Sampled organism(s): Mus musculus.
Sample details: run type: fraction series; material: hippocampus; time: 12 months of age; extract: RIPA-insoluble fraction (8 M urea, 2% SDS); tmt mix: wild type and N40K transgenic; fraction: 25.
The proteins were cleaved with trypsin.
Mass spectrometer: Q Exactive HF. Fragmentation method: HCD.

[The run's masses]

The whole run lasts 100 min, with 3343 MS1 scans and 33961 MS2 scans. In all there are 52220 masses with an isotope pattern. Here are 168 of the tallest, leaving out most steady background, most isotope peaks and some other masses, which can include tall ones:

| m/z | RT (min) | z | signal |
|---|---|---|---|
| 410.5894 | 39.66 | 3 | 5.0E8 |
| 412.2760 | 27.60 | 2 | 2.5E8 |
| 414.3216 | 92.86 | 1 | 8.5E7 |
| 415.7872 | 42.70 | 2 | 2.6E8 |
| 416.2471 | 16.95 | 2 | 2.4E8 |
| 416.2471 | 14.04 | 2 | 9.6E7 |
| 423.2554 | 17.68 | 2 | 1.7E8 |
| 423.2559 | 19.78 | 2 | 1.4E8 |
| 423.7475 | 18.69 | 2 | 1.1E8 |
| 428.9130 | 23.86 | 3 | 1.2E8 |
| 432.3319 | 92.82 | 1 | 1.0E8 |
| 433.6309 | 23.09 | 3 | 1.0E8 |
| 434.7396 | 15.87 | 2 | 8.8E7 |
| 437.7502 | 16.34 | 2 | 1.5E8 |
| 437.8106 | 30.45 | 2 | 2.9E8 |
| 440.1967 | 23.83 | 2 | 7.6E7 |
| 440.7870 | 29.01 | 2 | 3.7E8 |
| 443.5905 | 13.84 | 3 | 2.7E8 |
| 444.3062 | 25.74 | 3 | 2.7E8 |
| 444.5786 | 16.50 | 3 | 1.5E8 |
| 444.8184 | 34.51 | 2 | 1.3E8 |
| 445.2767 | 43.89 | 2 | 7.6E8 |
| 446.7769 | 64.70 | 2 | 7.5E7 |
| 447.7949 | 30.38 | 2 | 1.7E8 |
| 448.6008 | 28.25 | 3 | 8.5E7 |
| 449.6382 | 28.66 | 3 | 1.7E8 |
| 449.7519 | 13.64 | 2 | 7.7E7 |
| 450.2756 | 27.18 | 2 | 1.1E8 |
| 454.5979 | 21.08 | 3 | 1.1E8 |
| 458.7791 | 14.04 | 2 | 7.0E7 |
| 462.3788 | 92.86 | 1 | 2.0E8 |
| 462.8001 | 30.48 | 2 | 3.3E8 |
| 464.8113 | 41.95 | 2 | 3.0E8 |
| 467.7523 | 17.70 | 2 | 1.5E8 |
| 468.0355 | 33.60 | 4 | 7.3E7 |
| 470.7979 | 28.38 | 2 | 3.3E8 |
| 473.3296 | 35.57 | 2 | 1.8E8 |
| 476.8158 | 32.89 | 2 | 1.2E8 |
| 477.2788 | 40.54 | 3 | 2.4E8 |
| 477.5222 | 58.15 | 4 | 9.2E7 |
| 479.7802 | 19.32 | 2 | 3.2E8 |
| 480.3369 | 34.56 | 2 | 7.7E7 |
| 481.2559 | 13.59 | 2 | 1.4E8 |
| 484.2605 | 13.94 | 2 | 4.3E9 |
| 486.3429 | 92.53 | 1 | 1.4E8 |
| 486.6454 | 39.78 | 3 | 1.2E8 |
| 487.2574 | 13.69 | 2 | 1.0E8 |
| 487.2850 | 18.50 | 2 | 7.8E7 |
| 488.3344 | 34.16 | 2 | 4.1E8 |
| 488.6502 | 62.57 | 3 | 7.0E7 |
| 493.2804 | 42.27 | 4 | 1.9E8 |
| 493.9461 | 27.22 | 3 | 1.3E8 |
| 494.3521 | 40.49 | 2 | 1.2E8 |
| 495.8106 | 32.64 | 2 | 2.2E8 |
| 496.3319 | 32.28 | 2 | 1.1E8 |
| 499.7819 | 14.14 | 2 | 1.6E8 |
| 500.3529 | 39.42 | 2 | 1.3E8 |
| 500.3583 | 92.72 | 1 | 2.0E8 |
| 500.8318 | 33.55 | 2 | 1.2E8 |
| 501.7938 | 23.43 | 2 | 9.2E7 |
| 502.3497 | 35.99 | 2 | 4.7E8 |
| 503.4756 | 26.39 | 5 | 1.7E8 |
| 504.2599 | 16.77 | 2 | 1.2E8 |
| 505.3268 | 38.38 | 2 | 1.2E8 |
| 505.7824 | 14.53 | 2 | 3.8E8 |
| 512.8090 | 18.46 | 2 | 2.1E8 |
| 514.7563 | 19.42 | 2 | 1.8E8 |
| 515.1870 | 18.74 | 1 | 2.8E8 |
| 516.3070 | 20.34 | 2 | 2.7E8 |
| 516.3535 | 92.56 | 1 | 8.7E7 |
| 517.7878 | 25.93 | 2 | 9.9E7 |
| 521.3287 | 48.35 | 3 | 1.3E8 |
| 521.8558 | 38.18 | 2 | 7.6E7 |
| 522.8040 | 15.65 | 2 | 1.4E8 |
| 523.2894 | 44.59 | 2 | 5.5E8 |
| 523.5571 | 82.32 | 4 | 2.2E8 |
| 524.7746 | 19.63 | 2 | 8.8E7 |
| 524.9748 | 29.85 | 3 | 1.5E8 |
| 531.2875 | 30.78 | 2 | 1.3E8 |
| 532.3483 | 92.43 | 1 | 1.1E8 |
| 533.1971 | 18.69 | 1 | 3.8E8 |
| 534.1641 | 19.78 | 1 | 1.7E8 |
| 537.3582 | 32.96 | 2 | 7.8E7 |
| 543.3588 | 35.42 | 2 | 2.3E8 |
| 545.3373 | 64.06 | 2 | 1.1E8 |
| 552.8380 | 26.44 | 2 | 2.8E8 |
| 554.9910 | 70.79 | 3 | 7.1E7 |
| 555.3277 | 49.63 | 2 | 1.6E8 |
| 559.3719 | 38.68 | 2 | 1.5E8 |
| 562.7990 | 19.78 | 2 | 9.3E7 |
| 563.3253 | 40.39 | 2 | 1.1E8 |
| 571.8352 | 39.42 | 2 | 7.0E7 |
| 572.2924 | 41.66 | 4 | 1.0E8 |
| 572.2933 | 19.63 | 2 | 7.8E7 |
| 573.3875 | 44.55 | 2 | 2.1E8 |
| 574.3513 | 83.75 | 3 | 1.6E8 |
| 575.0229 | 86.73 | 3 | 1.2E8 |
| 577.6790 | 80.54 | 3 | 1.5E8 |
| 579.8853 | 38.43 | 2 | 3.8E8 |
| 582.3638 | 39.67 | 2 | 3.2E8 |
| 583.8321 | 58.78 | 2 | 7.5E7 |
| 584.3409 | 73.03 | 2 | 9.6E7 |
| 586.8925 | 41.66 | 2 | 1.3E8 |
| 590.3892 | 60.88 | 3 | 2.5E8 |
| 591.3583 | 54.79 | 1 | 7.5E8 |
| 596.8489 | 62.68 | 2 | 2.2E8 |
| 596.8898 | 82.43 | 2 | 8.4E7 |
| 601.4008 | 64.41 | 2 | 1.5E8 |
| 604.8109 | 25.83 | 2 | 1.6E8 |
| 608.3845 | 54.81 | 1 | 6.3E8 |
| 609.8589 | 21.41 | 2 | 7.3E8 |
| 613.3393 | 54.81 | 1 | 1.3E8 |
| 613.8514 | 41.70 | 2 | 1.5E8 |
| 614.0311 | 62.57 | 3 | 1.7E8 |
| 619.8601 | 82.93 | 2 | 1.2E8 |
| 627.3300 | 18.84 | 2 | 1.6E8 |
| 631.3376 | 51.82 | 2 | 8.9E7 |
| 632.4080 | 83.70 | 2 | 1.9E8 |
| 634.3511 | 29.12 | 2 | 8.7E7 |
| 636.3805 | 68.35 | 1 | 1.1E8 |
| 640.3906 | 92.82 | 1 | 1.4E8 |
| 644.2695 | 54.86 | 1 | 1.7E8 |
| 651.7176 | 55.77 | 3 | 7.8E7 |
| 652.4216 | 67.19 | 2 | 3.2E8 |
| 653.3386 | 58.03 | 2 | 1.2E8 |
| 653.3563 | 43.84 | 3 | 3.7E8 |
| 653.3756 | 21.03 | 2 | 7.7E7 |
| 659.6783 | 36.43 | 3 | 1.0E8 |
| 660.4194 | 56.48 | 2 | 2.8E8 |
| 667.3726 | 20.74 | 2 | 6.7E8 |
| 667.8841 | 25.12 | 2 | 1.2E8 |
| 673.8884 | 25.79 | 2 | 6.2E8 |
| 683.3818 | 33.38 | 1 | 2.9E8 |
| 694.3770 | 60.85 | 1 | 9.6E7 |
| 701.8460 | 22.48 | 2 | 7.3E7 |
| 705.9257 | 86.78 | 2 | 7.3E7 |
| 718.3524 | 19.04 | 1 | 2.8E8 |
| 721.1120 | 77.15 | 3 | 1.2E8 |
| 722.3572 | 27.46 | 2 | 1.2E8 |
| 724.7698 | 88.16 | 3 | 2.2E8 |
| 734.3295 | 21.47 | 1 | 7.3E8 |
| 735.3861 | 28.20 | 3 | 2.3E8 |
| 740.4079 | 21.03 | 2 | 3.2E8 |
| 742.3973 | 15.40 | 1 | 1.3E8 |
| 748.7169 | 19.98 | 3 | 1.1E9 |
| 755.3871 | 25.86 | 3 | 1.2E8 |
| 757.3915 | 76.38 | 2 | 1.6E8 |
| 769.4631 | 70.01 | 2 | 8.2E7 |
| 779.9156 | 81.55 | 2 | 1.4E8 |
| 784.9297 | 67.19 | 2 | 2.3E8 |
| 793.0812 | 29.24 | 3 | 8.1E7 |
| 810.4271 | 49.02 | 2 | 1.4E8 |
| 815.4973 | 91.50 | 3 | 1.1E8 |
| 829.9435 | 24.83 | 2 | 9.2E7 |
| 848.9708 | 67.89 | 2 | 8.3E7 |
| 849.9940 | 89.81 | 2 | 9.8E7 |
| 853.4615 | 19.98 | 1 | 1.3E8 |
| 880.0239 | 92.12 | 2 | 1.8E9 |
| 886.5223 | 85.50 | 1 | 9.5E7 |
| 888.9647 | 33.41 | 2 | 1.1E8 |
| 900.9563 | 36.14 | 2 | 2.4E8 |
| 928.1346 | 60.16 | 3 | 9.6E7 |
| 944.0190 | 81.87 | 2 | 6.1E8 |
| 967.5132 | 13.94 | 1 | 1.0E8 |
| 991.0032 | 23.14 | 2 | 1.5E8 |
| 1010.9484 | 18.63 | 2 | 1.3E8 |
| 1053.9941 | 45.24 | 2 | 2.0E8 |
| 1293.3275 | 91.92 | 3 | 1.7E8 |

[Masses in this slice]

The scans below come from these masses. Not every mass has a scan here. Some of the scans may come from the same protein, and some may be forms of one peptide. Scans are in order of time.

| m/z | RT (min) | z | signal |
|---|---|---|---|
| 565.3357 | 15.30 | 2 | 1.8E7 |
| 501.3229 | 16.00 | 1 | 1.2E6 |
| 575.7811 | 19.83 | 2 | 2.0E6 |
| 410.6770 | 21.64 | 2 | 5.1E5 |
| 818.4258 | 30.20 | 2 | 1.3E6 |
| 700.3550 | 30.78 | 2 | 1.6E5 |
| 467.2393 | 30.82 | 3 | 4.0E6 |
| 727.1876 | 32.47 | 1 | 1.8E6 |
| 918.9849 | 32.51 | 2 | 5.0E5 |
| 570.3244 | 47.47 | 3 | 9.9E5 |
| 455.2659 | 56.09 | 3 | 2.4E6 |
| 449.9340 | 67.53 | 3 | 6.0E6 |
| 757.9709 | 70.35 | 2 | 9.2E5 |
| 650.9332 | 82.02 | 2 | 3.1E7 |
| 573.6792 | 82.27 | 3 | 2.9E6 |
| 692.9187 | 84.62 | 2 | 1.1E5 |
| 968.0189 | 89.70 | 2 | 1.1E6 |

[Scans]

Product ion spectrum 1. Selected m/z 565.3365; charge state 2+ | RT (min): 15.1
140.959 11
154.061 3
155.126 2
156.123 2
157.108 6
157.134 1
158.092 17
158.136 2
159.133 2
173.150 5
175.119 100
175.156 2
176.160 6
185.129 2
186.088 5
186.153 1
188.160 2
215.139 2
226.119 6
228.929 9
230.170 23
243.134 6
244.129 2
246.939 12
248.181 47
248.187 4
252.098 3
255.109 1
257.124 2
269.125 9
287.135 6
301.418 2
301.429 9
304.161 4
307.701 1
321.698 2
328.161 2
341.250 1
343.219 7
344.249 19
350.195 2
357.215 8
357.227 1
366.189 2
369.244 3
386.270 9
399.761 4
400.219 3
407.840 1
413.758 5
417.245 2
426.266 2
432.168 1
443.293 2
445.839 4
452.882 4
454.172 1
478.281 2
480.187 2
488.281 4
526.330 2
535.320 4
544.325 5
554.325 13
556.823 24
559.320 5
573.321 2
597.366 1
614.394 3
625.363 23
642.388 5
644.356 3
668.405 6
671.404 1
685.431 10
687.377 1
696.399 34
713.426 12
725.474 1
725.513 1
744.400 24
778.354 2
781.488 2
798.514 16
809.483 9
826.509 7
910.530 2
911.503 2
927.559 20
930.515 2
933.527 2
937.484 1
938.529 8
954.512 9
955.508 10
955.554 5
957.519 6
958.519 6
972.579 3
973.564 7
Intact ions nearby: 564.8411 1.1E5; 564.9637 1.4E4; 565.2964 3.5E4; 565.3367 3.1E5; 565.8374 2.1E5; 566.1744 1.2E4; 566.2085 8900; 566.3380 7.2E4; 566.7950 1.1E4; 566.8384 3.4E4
Sequence: [TMT6plex]-RGQAALER
How sure: 99%
Protein: Large ribosomal subunit protein uL13 (Rpl13a, P19253)
Fragment assignments: 175.119 (y1); 696.399 (b5-NH3); 744.400 (y7); 556.823 (p-NH3++); 230.170 (intact tag); 625.363 (b4-NH3); 927.559 (a7); 158.092 (y1-NH3); 798.514 (a6); 554.325 (b3-NH3); 713.426 (b5); 685.431 (a5); 809.483 (b6-NH3); 386.270 (b1); 938.529 (b7-NH3); 357.215 (b5++); 826.509 (b6); 287.135 (y2-NH3); 243.134 (internal LE); 157.108 (y1-H2O); 642.388 (b4); 955.554 (b7); 559.320 (y5); 413.758 (b6++); 186.088 (internal GQ); 488.281 (y4); 304.161 (y2); 400.219 (y3-NH3); 614.394 (a4); 215.139 (internal LE-CO); 321.698 (b4++); 417.245 (y3); 478.281 (b7++); 185.129 (internal AL); 257.124 (internal GQA); 426.266 (b2-NH3); 328.161 (internal GQAA); 443.293 (b2); 157.134 (internal AL-CO); 687.377 (y6)

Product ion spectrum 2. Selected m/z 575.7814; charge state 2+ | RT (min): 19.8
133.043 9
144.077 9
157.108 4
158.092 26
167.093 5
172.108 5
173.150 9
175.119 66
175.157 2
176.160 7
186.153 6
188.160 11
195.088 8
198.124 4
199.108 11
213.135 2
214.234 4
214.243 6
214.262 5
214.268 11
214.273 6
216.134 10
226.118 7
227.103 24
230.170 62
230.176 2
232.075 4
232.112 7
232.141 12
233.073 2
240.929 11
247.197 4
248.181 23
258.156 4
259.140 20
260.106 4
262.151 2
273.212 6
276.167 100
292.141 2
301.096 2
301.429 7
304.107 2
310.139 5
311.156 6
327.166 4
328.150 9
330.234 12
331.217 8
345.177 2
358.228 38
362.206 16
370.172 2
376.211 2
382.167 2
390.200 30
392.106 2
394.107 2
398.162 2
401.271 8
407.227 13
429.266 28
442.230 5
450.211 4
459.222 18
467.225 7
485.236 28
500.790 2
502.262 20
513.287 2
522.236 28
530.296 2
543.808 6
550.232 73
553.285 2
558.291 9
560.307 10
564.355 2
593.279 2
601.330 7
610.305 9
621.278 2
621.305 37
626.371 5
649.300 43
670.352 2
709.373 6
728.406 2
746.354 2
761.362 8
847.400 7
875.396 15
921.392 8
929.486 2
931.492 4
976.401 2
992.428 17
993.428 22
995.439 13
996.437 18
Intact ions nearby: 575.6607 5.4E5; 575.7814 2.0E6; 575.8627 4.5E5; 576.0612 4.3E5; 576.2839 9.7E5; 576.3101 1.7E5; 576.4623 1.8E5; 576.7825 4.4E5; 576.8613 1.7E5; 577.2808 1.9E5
Sequence: [TMT6plex]-C[Carbamidomethyl]C[Carbamidomethyl]VPETR
How sure: 99%
Protein: Neurolysin, mitochondrial (Nln, Q91YP2) (or a close relative)
Fragment assignments: 276.167 (y2); 550.232 (b2); 175.119 (y1); 230.170 (intact tag); 649.300 (b3); 621.305 (a3); 390.200 (b1); 522.236 (a2); 485.236 (y4-NH3); 158.092 (y1-NH3); 227.103 (internal PE); 502.262 (y4); 259.140 (y2-NH3); 362.206 (a1); 875.396 (b5); 199.108 (internal PE-CO); 133.043 (C(cam) immonium); 328.150 (internal PET); 761.362 (y6); 847.400 (a5); 601.330 (y5); 232.112 (internal C[Carbamidomethyl]V-CO); 310.139 (internal PET-H2O); 258.156 (y2-H2O); 260.106 (internal C[Carbamidomethyl]V); 157.108 (y1-H2O); 746.354 (b4)

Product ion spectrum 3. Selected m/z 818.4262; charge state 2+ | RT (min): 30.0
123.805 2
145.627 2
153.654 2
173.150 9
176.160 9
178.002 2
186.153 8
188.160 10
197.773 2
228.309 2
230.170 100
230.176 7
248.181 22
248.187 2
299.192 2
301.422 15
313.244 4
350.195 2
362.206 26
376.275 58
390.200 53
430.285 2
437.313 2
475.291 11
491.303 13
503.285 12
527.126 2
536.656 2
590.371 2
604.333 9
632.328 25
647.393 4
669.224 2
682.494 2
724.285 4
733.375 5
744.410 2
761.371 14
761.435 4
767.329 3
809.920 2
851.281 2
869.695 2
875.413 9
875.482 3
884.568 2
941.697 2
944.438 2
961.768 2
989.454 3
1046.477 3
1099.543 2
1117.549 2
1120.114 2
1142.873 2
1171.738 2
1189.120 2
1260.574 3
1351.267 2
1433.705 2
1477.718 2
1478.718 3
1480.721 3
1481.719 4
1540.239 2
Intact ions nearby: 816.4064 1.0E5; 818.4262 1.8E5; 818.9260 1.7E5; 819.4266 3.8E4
Sequence: [TMT6plex]-C[Carbamidomethyl]LEENNGVDK[TMT6plex]
How sure: 85%
Other candidates: [TMT6plex]-C[Carbamidomethyl]IEENNGVDK[TMT6plex] 15%
Leucine and isoleucine cannot be told apart here.
Protein: Excitatory amino acid transporter 1 (Slc1a3, P56564) (or a close relative)
Fragment assignments, assuming the first: 230.170 (intact tag); 376.275 (y1); 390.200 (b1); 362.206 (a1); 632.328 (b3); 761.371 (b4); 491.303 (y2); 503.285 (b2); 475.291 (a2); 875.413 (b5); 604.333 (a3); 733.375 (a4); 761.435 (y5); 647.393 (y4); 875.482 (y6); 989.454 (b6); 1260.574 (b9); 1046.477 (b7); 590.371 (y3); 744.410 (y5-NH3)

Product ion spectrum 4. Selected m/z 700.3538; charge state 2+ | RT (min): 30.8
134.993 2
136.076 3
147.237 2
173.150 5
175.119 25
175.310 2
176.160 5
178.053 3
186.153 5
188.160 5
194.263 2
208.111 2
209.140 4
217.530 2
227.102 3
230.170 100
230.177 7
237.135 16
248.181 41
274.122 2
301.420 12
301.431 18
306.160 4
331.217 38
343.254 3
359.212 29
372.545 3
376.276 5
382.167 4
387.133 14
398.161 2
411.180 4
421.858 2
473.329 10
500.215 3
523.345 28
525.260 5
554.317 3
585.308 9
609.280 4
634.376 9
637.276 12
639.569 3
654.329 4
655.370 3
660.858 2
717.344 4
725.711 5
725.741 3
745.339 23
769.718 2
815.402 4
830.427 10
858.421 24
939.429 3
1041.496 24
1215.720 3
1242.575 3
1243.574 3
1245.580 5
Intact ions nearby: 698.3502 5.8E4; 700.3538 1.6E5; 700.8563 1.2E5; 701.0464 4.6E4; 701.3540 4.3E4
Sequence: [TMT6plex]-EPEC[Carbamidomethyl]IHVMR
How sure: 99%
Protein: Heat shock 70 kDa protein 12A (Hspa12a, Q8K0U4)
Fragment assignments: 230.170 (intact tag); 331.217 (a1); 359.212 (b1); 175.119 (y1); 1041.496 (y8); 858.421 (b5); 745.339 (b4); 387.133 (internal PEC[Carbamidomethyl]); 637.276 (internal PEC[Carbamidomethyl]IH); 830.427 (a5); 585.308 (b3); 525.260 (y4-NH3); 717.344 (a4); 306.160 (y2); 815.402 (y6); 411.180 (internal C[Carbamidomethyl]IH); 655.370 (y5); 500.215 (internal PEC[Carbamidomethyl]I)

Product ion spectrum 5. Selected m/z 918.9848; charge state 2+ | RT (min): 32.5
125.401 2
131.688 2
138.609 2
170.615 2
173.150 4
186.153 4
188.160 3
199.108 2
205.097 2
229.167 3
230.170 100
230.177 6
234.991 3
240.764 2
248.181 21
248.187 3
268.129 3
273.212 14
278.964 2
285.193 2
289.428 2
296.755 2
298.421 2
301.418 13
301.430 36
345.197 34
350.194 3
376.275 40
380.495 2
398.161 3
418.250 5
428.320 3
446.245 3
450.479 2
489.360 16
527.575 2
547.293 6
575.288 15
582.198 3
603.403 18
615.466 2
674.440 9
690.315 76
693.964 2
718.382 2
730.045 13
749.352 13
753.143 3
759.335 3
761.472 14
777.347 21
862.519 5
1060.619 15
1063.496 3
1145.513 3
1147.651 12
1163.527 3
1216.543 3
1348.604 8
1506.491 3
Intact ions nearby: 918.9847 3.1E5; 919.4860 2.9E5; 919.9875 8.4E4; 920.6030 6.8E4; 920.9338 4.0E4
Sequence: [TMT6plex]-DTEN[Deamidated]SPTTSANLK[TMT6plex]
How sure: 99%
Protein: Breast carcinoma-amplified sequence 1 homolog (Bcas1, Q80YN3)
Fragment assignments: 230.170 (intact tag); 690.315 (b4); 376.275 (y1); 345.197 (b1); 777.347 (b5); 603.403 (y3); 489.360 (y2); 1060.619 (y8); 575.288 (b3); 761.472 (y5); 749.352 (a5); 1147.651 (y9); 674.440 (y4); 1348.604 (b11); 547.293 (a3); 418.250 (a2); 862.519 (y6); 759.335 (b5-H2O); 446.245 (b2); 1163.527 (b9); 1145.513 (b9-H2O); 1216.543 (b10-H2O); 199.108 (internal PT)

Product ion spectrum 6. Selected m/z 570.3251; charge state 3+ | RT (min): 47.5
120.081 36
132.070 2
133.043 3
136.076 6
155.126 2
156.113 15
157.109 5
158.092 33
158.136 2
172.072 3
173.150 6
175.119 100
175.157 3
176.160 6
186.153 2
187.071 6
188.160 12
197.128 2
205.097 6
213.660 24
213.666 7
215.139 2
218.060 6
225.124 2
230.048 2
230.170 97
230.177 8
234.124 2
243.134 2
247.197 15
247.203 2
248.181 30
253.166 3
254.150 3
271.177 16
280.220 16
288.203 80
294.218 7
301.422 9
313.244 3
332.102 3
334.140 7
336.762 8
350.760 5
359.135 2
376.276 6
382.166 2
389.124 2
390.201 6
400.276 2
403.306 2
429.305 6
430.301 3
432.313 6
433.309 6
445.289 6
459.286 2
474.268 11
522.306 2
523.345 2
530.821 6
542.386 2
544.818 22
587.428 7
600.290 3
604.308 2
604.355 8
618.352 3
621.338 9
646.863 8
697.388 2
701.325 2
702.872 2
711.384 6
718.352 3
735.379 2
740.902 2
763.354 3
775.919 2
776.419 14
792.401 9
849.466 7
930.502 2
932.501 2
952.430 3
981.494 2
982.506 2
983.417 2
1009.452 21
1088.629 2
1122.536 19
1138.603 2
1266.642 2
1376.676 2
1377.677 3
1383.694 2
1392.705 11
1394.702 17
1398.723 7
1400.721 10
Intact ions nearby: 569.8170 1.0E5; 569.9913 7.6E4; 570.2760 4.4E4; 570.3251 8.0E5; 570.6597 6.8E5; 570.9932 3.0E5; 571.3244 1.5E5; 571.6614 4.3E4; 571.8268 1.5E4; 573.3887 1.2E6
Sequence: [TMT6plex]-K[TMT6plex]IGC[Carbamidomethyl]GNFGELR
How sure: 99%
Protein: Casein kinase I isoform gamma-2 (Csnk1g2, Q8BVP5) (or a close relative)
Fragment assignments: 175.119 (y1); 230.170 (intact tag); 288.203 (y2); 120.081 (F immonium); 158.092 (y1-NH3); 544.818 (b6++); 1009.452 (y9); 1122.536 (y10); 271.177 (y2-NH3); 474.268 (y4); 792.401 (y7); 621.338 (y5); 646.863 (b8++); 587.428 (b1); 334.140 (internal FGE); 294.218 (b1++); 711.384 (b9++); 205.097 (internal FG); 218.060 (internal GC[Carbamidomethyl]); 187.071 (internal GE); 157.109 (y1-H2O); 350.760 (b2++); 133.043 (C(cam) immonium); 718.352 (y6-NH3); 952.430 (y8); 172.072 (internal GN); 618.352 (b7++); 332.102 (internal C[Carbamidomethyl]GN); 389.124 (internal GC[Carbamidomethyl]GN); 735.379 (y6); 1088.629 (b6); 459.286 (b4++); 604.308 (y5-NH3); 243.134 (internal EL); 215.139 (internal EL-CO); 702.872 (b9-NH3++); 225.124 (internal EL-H2O)

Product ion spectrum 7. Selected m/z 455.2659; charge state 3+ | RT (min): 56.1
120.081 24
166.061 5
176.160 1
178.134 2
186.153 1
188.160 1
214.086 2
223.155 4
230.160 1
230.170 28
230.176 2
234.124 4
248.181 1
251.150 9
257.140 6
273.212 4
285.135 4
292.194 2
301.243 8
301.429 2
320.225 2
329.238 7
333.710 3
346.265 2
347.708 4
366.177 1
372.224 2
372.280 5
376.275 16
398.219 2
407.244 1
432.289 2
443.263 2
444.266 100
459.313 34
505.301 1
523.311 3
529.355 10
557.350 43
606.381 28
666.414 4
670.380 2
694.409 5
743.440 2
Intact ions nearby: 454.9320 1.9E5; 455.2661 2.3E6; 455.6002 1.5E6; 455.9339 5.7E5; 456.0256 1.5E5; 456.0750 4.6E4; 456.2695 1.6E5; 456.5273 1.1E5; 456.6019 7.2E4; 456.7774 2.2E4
Sequence: [TMT6plex]-VDLHFM[Oxidation]K[TMT6plex]
How sure: 99%
Protein: Sodium-driven chloride bicarbonate exchanger (Slc4a10, Q5DTL9) (or a close relative)
Fragment assignments: 444.266 (b2); 557.350 (b3); 459.313 (y2-CH4SO); 606.381 (y3-CH4SO); 230.170 (intact tag); 120.081 (F immonium); 376.275 (y1); 529.355 (a3); 251.150 (internal LH); 301.243 (a1); 329.238 (b1); 257.140 (internal HF-CO); 694.409 (b4); 285.135 (internal HF); 666.414 (a4); 223.155 (internal LH-CO); 347.708 (b4++); 523.311 (y2); 670.380 (y3); 398.219 (internal LHF); 743.440 (y4-CH4SO); 505.301 (y2-H2O); 366.177 (internal DLH)

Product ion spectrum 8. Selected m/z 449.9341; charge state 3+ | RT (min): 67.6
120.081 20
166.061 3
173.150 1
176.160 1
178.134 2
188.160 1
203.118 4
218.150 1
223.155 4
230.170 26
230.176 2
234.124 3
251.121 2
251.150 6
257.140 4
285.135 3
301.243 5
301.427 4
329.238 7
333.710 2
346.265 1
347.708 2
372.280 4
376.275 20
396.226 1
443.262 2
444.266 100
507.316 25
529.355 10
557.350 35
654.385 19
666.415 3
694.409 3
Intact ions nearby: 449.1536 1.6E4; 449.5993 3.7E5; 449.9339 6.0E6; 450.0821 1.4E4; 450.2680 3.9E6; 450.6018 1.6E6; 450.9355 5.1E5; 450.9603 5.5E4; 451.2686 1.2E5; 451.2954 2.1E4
Compared with scan 7, the neutral mass is about 16.00 Da lighter. Recurring here: that scan's b1, b2, b3, b4, b4++ and y1. Shifted by that mass: scan 7's y2 to 507.316, y3 to 654.385.
Sequence: [TMT6plex]-VDLHFMK[TMT6plex]
How sure: 99%
Protein: Sodium-driven chloride bicarbonate exchanger (Slc4a10, Q5DTL9) (or a close relative)
Fragment assignments: 444.266 (b2); 557.350 (b3); 230.170 (intact tag); 507.316 (y2); 376.275 (y1); 120.081 (F immonium); 654.385 (y3); 529.355 (a3); 329.238 (b1); 251.150 (internal LH); 301.243 (a1); 257.140 (internal HF-CO); 223.155 (internal LH-CO); 694.409 (b4); 285.135 (internal HF); 666.415 (a4); 347.708 (b4++); 396.226 (y4++)

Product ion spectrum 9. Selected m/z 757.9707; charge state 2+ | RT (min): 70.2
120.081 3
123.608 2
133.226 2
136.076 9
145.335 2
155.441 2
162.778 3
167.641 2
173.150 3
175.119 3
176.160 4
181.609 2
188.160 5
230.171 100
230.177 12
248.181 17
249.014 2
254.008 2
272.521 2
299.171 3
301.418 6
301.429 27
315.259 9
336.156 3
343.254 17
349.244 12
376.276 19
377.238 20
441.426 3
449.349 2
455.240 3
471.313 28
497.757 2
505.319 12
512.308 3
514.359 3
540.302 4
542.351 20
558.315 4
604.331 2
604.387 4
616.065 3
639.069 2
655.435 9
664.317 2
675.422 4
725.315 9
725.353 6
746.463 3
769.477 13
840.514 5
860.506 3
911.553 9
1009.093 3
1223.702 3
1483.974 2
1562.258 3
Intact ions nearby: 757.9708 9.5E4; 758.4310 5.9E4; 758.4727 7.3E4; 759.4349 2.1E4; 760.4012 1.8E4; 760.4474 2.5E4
Sequence: [TMT6plex]-LQALNAAVEK[TMT6plex]
How sure: 99%
Protein: Dynein regulatory complex subunit 4 (Gas8, Q60779)
Fragment assignments: 230.171 (intact tag); 471.313 (b2); 542.351 (b3); 376.276 (y1); 343.254 (b1); 769.477 (b5); 505.319 (y2); 315.259 (a1); 911.553 (b7); 655.435 (b4); 840.514 (b6); 604.387 (y3); 675.422 (y4); 860.506 (y6); 746.463 (y5); 514.359 (a3); 299.171 (internal ALN)

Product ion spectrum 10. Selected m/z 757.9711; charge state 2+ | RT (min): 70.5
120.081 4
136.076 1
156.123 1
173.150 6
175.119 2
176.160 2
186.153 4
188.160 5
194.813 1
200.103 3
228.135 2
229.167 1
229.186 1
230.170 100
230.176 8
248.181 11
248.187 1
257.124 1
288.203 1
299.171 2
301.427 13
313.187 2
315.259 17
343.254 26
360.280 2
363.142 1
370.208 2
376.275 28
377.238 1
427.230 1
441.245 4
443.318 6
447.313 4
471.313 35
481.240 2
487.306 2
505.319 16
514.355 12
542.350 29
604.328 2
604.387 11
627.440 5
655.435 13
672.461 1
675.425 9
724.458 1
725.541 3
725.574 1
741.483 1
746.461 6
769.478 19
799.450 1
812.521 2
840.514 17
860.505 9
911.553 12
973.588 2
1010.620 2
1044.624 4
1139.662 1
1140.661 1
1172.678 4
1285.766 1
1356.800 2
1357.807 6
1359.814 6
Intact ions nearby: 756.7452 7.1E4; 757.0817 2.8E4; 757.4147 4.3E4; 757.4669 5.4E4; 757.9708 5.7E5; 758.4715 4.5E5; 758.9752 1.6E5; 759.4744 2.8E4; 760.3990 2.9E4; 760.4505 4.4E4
The same precursor as scan 9 and at about the same time. Shared peaks include scan 9's b6, b7, y1, y2, y3, y4, y5 and y6.
Sequence: [TMT6plex]-LQALNAAVEK[TMT6plex]
How sure: 99%
Protein: Dynein regulatory complex subunit 4 (Gas8, Q60779)
Fragment assignments: 230.170 (intact tag); 471.313 (b2); 542.350 (b3); 376.275 (y1); 343.254 (b1); 769.478 (b5); 840.514 (b6); 315.259 (a1); 505.319 (y2); 655.435 (b4); 911.553 (b7); 514.355 (a3); 604.387 (y3); 860.505 (y6); 675.425 (y4); 443.318 (a2); 746.461 (y5); 627.440 (a4); 1044.624 (y8); 1172.678 (y9); 200.103 (internal QA); 1010.620 (b8); 299.171 (internal ALN); 370.208 (internal ALNA); 313.187 (internal QAL); 812.521 (a6); 973.588 (y7); 487.306 (y2-H2O); 228.135 (internal LN); 1140.661 (b9 M+1); 257.124 (internal NAA); 1139.662 (b9); 741.483 (a5); 427.230 (internal QALN)

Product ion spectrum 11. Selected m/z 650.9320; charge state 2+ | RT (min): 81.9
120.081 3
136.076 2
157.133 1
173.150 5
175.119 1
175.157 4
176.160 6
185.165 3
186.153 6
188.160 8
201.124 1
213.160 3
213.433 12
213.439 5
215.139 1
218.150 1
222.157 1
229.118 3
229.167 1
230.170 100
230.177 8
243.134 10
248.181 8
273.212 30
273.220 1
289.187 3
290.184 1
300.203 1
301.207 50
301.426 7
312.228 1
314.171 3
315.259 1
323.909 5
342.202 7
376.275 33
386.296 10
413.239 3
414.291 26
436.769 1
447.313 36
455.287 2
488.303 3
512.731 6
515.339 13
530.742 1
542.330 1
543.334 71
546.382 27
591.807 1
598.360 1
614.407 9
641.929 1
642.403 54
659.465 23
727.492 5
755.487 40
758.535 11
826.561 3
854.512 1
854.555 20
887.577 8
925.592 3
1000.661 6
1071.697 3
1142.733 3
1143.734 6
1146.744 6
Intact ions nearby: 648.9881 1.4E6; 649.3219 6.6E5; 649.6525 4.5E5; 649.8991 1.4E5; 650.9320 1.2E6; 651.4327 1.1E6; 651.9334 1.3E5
Sequence: [TMT6plex]-ALEVLVAK[TMT6plex]
How sure: 99%
Protein: Aldo-keto reductase family 1 member A1 (Akr1a1, Q9JII6)
Fragment assignments: 230.170 (intact tag); 543.334 (b3); 642.403 (b4); 301.207 (b1); 755.487 (b5); 447.313 (y2); 376.275 (y1); 273.212 (a1); 546.382 (y3); 414.291 (b2); 659.465 (y4); 854.555 (b6); 515.339 (a3); 758.535 (y5); 386.296 (a2); 243.134 (internal LE); 614.407 (a4); 887.577 (y6); 342.202 (internal LEV); 1000.661 (y7); 727.492 (a5); 925.592 (b7); 185.165 (internal VL-CO); 229.118 (internal EV); 213.160 (internal VL); 826.561 (a6); 455.287 (internal LEVL); 201.124 (internal EV-CO); 641.929 (p-H2O++); 215.139 (internal LE-CO); 312.228 (internal VLV)

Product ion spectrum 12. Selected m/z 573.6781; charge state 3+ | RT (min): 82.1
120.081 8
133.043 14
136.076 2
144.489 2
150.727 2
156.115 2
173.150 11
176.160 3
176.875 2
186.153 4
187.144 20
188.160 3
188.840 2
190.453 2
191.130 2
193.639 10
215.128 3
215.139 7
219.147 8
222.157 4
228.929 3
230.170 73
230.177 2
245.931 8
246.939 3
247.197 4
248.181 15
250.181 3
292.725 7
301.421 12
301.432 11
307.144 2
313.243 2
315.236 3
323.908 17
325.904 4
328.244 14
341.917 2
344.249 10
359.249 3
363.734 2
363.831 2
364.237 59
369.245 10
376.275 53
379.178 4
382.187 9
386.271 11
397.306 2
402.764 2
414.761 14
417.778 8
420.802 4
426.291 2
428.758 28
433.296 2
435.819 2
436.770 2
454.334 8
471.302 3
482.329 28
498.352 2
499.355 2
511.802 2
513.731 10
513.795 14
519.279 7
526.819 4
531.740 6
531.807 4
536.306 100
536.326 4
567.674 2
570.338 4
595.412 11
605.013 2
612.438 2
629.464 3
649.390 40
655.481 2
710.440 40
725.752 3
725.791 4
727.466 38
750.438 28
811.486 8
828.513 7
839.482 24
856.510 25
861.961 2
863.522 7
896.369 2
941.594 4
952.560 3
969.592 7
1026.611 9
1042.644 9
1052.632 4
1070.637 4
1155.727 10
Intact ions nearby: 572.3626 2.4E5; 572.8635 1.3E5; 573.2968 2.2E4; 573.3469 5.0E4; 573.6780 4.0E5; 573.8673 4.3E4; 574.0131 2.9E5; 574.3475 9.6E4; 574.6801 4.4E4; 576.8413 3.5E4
Sequence: [TMT6plex]-RILDELTLC[Carbamidomethyl]K[TMT6plex]
How sure: 99%
Protein: Keratin, type I cuticular Ha4 (Krt34, Q9D646) (or a close relative), a common contaminant
Fragment assignments: 536.306 (y2); 230.170 (intact tag); 364.237 (b4++); 376.275 (y1); 649.390 (y3); 710.440 (b4-NH3); 727.466 (b4); 482.329 (b2-NH3); 750.438 (y4); 428.758 (b5++); 856.510 (b5); 839.482 (b5-NH3); 187.144 (internal LT-CO); 133.043 (C(cam) immonium); 595.412 (b3-NH3); 386.271 (b1); 193.639 (b1++); 1042.644 (a7); 215.139 (internal LT); 969.592 (b6); 828.513 (a5); 519.279 (y2-NH3); 863.522 (y5); 526.819 (b7-H2O++); 1052.632 (b7-H2O); 1070.637 (b7); 941.594 (a6); 952.560 (b6-NH3); 359.249 (y1-NH3); 250.181 (b2++); 612.438 (b3); 499.355 (b2); 567.674 (p-H2O+++)

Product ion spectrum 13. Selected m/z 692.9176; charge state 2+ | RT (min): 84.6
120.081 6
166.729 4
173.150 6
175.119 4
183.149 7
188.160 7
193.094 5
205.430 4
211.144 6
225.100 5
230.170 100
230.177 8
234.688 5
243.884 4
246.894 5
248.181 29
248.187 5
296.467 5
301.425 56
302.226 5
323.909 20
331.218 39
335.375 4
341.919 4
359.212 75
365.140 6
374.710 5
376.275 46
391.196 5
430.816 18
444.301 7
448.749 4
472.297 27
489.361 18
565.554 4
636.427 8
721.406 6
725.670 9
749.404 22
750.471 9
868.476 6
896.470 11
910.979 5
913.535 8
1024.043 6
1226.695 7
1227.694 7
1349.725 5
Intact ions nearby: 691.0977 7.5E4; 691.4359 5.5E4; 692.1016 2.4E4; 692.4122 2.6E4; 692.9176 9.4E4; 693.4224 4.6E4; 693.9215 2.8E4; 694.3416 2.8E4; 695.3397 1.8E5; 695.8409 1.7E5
Sequence: [TMT6plex]-EIYNFLK[TMT6plex]
How sure: 99%
Protein: Oxysterol-binding protein-related protein 1 (Osbpl1a, Q91XL9)
Fragment assignments: 230.170 (intact tag); 359.212 (b1); 376.275 (y1); 331.218 (a1); 472.297 (b2); 749.404 (b4); 489.361 (y2); 896.470 (b5); 750.471 (y4); 636.427 (y3); 913.535 (y5); 444.301 (a2); 868.476 (a5); 721.406 (a4); 120.081 (F immonium); 391.196 (internal IYN)

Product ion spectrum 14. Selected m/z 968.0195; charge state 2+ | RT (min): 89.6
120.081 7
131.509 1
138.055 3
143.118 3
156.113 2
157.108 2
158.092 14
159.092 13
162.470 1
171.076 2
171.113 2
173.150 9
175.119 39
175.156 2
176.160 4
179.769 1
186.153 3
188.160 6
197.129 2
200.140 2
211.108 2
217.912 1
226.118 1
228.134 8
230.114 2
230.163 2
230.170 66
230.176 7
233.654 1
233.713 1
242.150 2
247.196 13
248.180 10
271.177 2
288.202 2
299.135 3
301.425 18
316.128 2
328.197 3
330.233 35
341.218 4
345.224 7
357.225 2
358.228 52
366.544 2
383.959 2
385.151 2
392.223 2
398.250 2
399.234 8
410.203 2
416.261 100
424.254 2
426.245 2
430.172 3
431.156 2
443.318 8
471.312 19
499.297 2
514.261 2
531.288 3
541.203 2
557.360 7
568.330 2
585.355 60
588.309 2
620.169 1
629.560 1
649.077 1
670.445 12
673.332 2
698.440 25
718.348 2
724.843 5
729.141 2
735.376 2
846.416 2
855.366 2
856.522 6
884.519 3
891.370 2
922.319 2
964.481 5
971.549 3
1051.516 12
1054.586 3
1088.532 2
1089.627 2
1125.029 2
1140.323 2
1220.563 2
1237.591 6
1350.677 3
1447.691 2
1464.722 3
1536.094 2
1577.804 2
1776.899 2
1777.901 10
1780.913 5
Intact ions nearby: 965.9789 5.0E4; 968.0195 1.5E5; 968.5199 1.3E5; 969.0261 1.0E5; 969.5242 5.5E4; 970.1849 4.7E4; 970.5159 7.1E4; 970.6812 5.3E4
Sequence: [TMT6plex]-QLNLWSTQFGDAGLR
How sure: 99%
Protein: C-Maf-inducing protein (Cmip, Q9D486)
Fragment assignments: 416.261 (y4); 230.170 (intact tag); 585.355 (b3); 358.228 (b1); 175.119 (y1); 330.233 (a1); 698.440 (b4); 471.312 (b2); 158.092 (y1-NH3); 159.092 (W immonium); 1051.516 (y10); 670.445 (a4); 399.234 (y4-NH3); 443.318 (a2); 228.134 (internal LN); 345.224 (y3); 557.360 (a3); 120.081 (F immonium); 1237.591 (y11); 856.522 (a5); 964.481 (y9); 341.218 (internal LNL); 884.519 (b5); 971.549 (b6); 328.197 (y3-NH3); 143.118 (internal GL-CO); 1464.722 (y13); 531.288 (y5); 1054.586 (b7-H2O); 1350.677 (y12); 1577.804 (y14); 718.348 (y7-NH3); 1447.691 (y13-NH3); 398.250 (y4-H2O); 242.150 (internal AGL); 171.113 (internal GL); 271.177 (y2-NH3); 1220.563 (y11-NH3); 735.376 (y7); 846.416 (y8-NH3); 157.108 (y1-H2O); 568.330 (b3-NH3); 514.261 (y5-NH3); 588.309 (y6); 288.202 (y2); 230.114 (internal TQ); 200.140 (internal LN-CO)

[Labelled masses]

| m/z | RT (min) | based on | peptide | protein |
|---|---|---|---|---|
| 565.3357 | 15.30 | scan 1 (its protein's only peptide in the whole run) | [TMT6plex]-RGQAALER | Rpl13a (rests on one peptide) |
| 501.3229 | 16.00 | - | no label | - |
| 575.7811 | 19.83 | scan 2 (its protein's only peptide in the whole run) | [TMT6plex]-C[Carbamidomethyl]C[Carbamidomethyl]VPETR | Nln (or a close relative) (rests on one peptide) |
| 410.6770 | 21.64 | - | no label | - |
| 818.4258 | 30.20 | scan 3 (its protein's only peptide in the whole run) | [TMT6plex]-C[Carbamidomethyl]LEENNGVDK[TMT6plex] | Slc1a3 (or a close relative) (rests on one peptide) |
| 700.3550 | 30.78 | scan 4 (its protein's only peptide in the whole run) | [TMT6plex]-EPEC[Carbamidomethyl]IHVMR | Hspa12a (rests on one peptide) |
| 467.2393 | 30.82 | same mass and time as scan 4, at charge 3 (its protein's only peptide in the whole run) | [TMT6plex]-EPEC[Carbamidomethyl]IHVMR | Hspa12a (rests on one peptide) |
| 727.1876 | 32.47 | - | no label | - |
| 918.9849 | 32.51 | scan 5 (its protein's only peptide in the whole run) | [TMT6plex]-DTEN[Deamidated]SPTTSANLK[TMT6plex] | Bcas1 (rests on one peptide) |
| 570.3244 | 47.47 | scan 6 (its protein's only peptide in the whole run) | [TMT6plex]-K[TMT6plex]IGC[Carbamidomethyl]GNFGELR | Csnk1g2 (or a close relative) (rests on one peptide) |
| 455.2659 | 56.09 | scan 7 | [TMT6plex]-VDLHFM[Oxidation]K[TMT6plex] | Slc4a10 (or a close relative) |
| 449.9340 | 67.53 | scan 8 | [TMT6plex]-VDLHFMK[TMT6plex] | Slc4a10 (or a close relative) |
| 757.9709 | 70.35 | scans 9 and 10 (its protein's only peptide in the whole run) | [TMT6plex]-LQALNAAVEK[TMT6plex] | Gas8 (rests on one peptide) |
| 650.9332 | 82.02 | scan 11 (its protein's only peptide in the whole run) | [TMT6plex]-ALEVLVAK[TMT6plex] | Akr1a1 (rests on one peptide) |
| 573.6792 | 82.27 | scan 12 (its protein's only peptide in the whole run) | [TMT6plex]-RILDELTLC[Carbamidomethyl]K[TMT6plex] | Krt34 (or a close relative), a contaminant (rests on one peptide) |
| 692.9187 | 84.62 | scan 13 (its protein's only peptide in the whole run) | [TMT6plex]-EIYNFLK[TMT6plex] | Osbpl1a (rests on one peptide) |
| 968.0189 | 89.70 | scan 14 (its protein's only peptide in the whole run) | [TMT6plex]-QLNLWSTQFGDAGLR | Cmip (rests on one peptide) |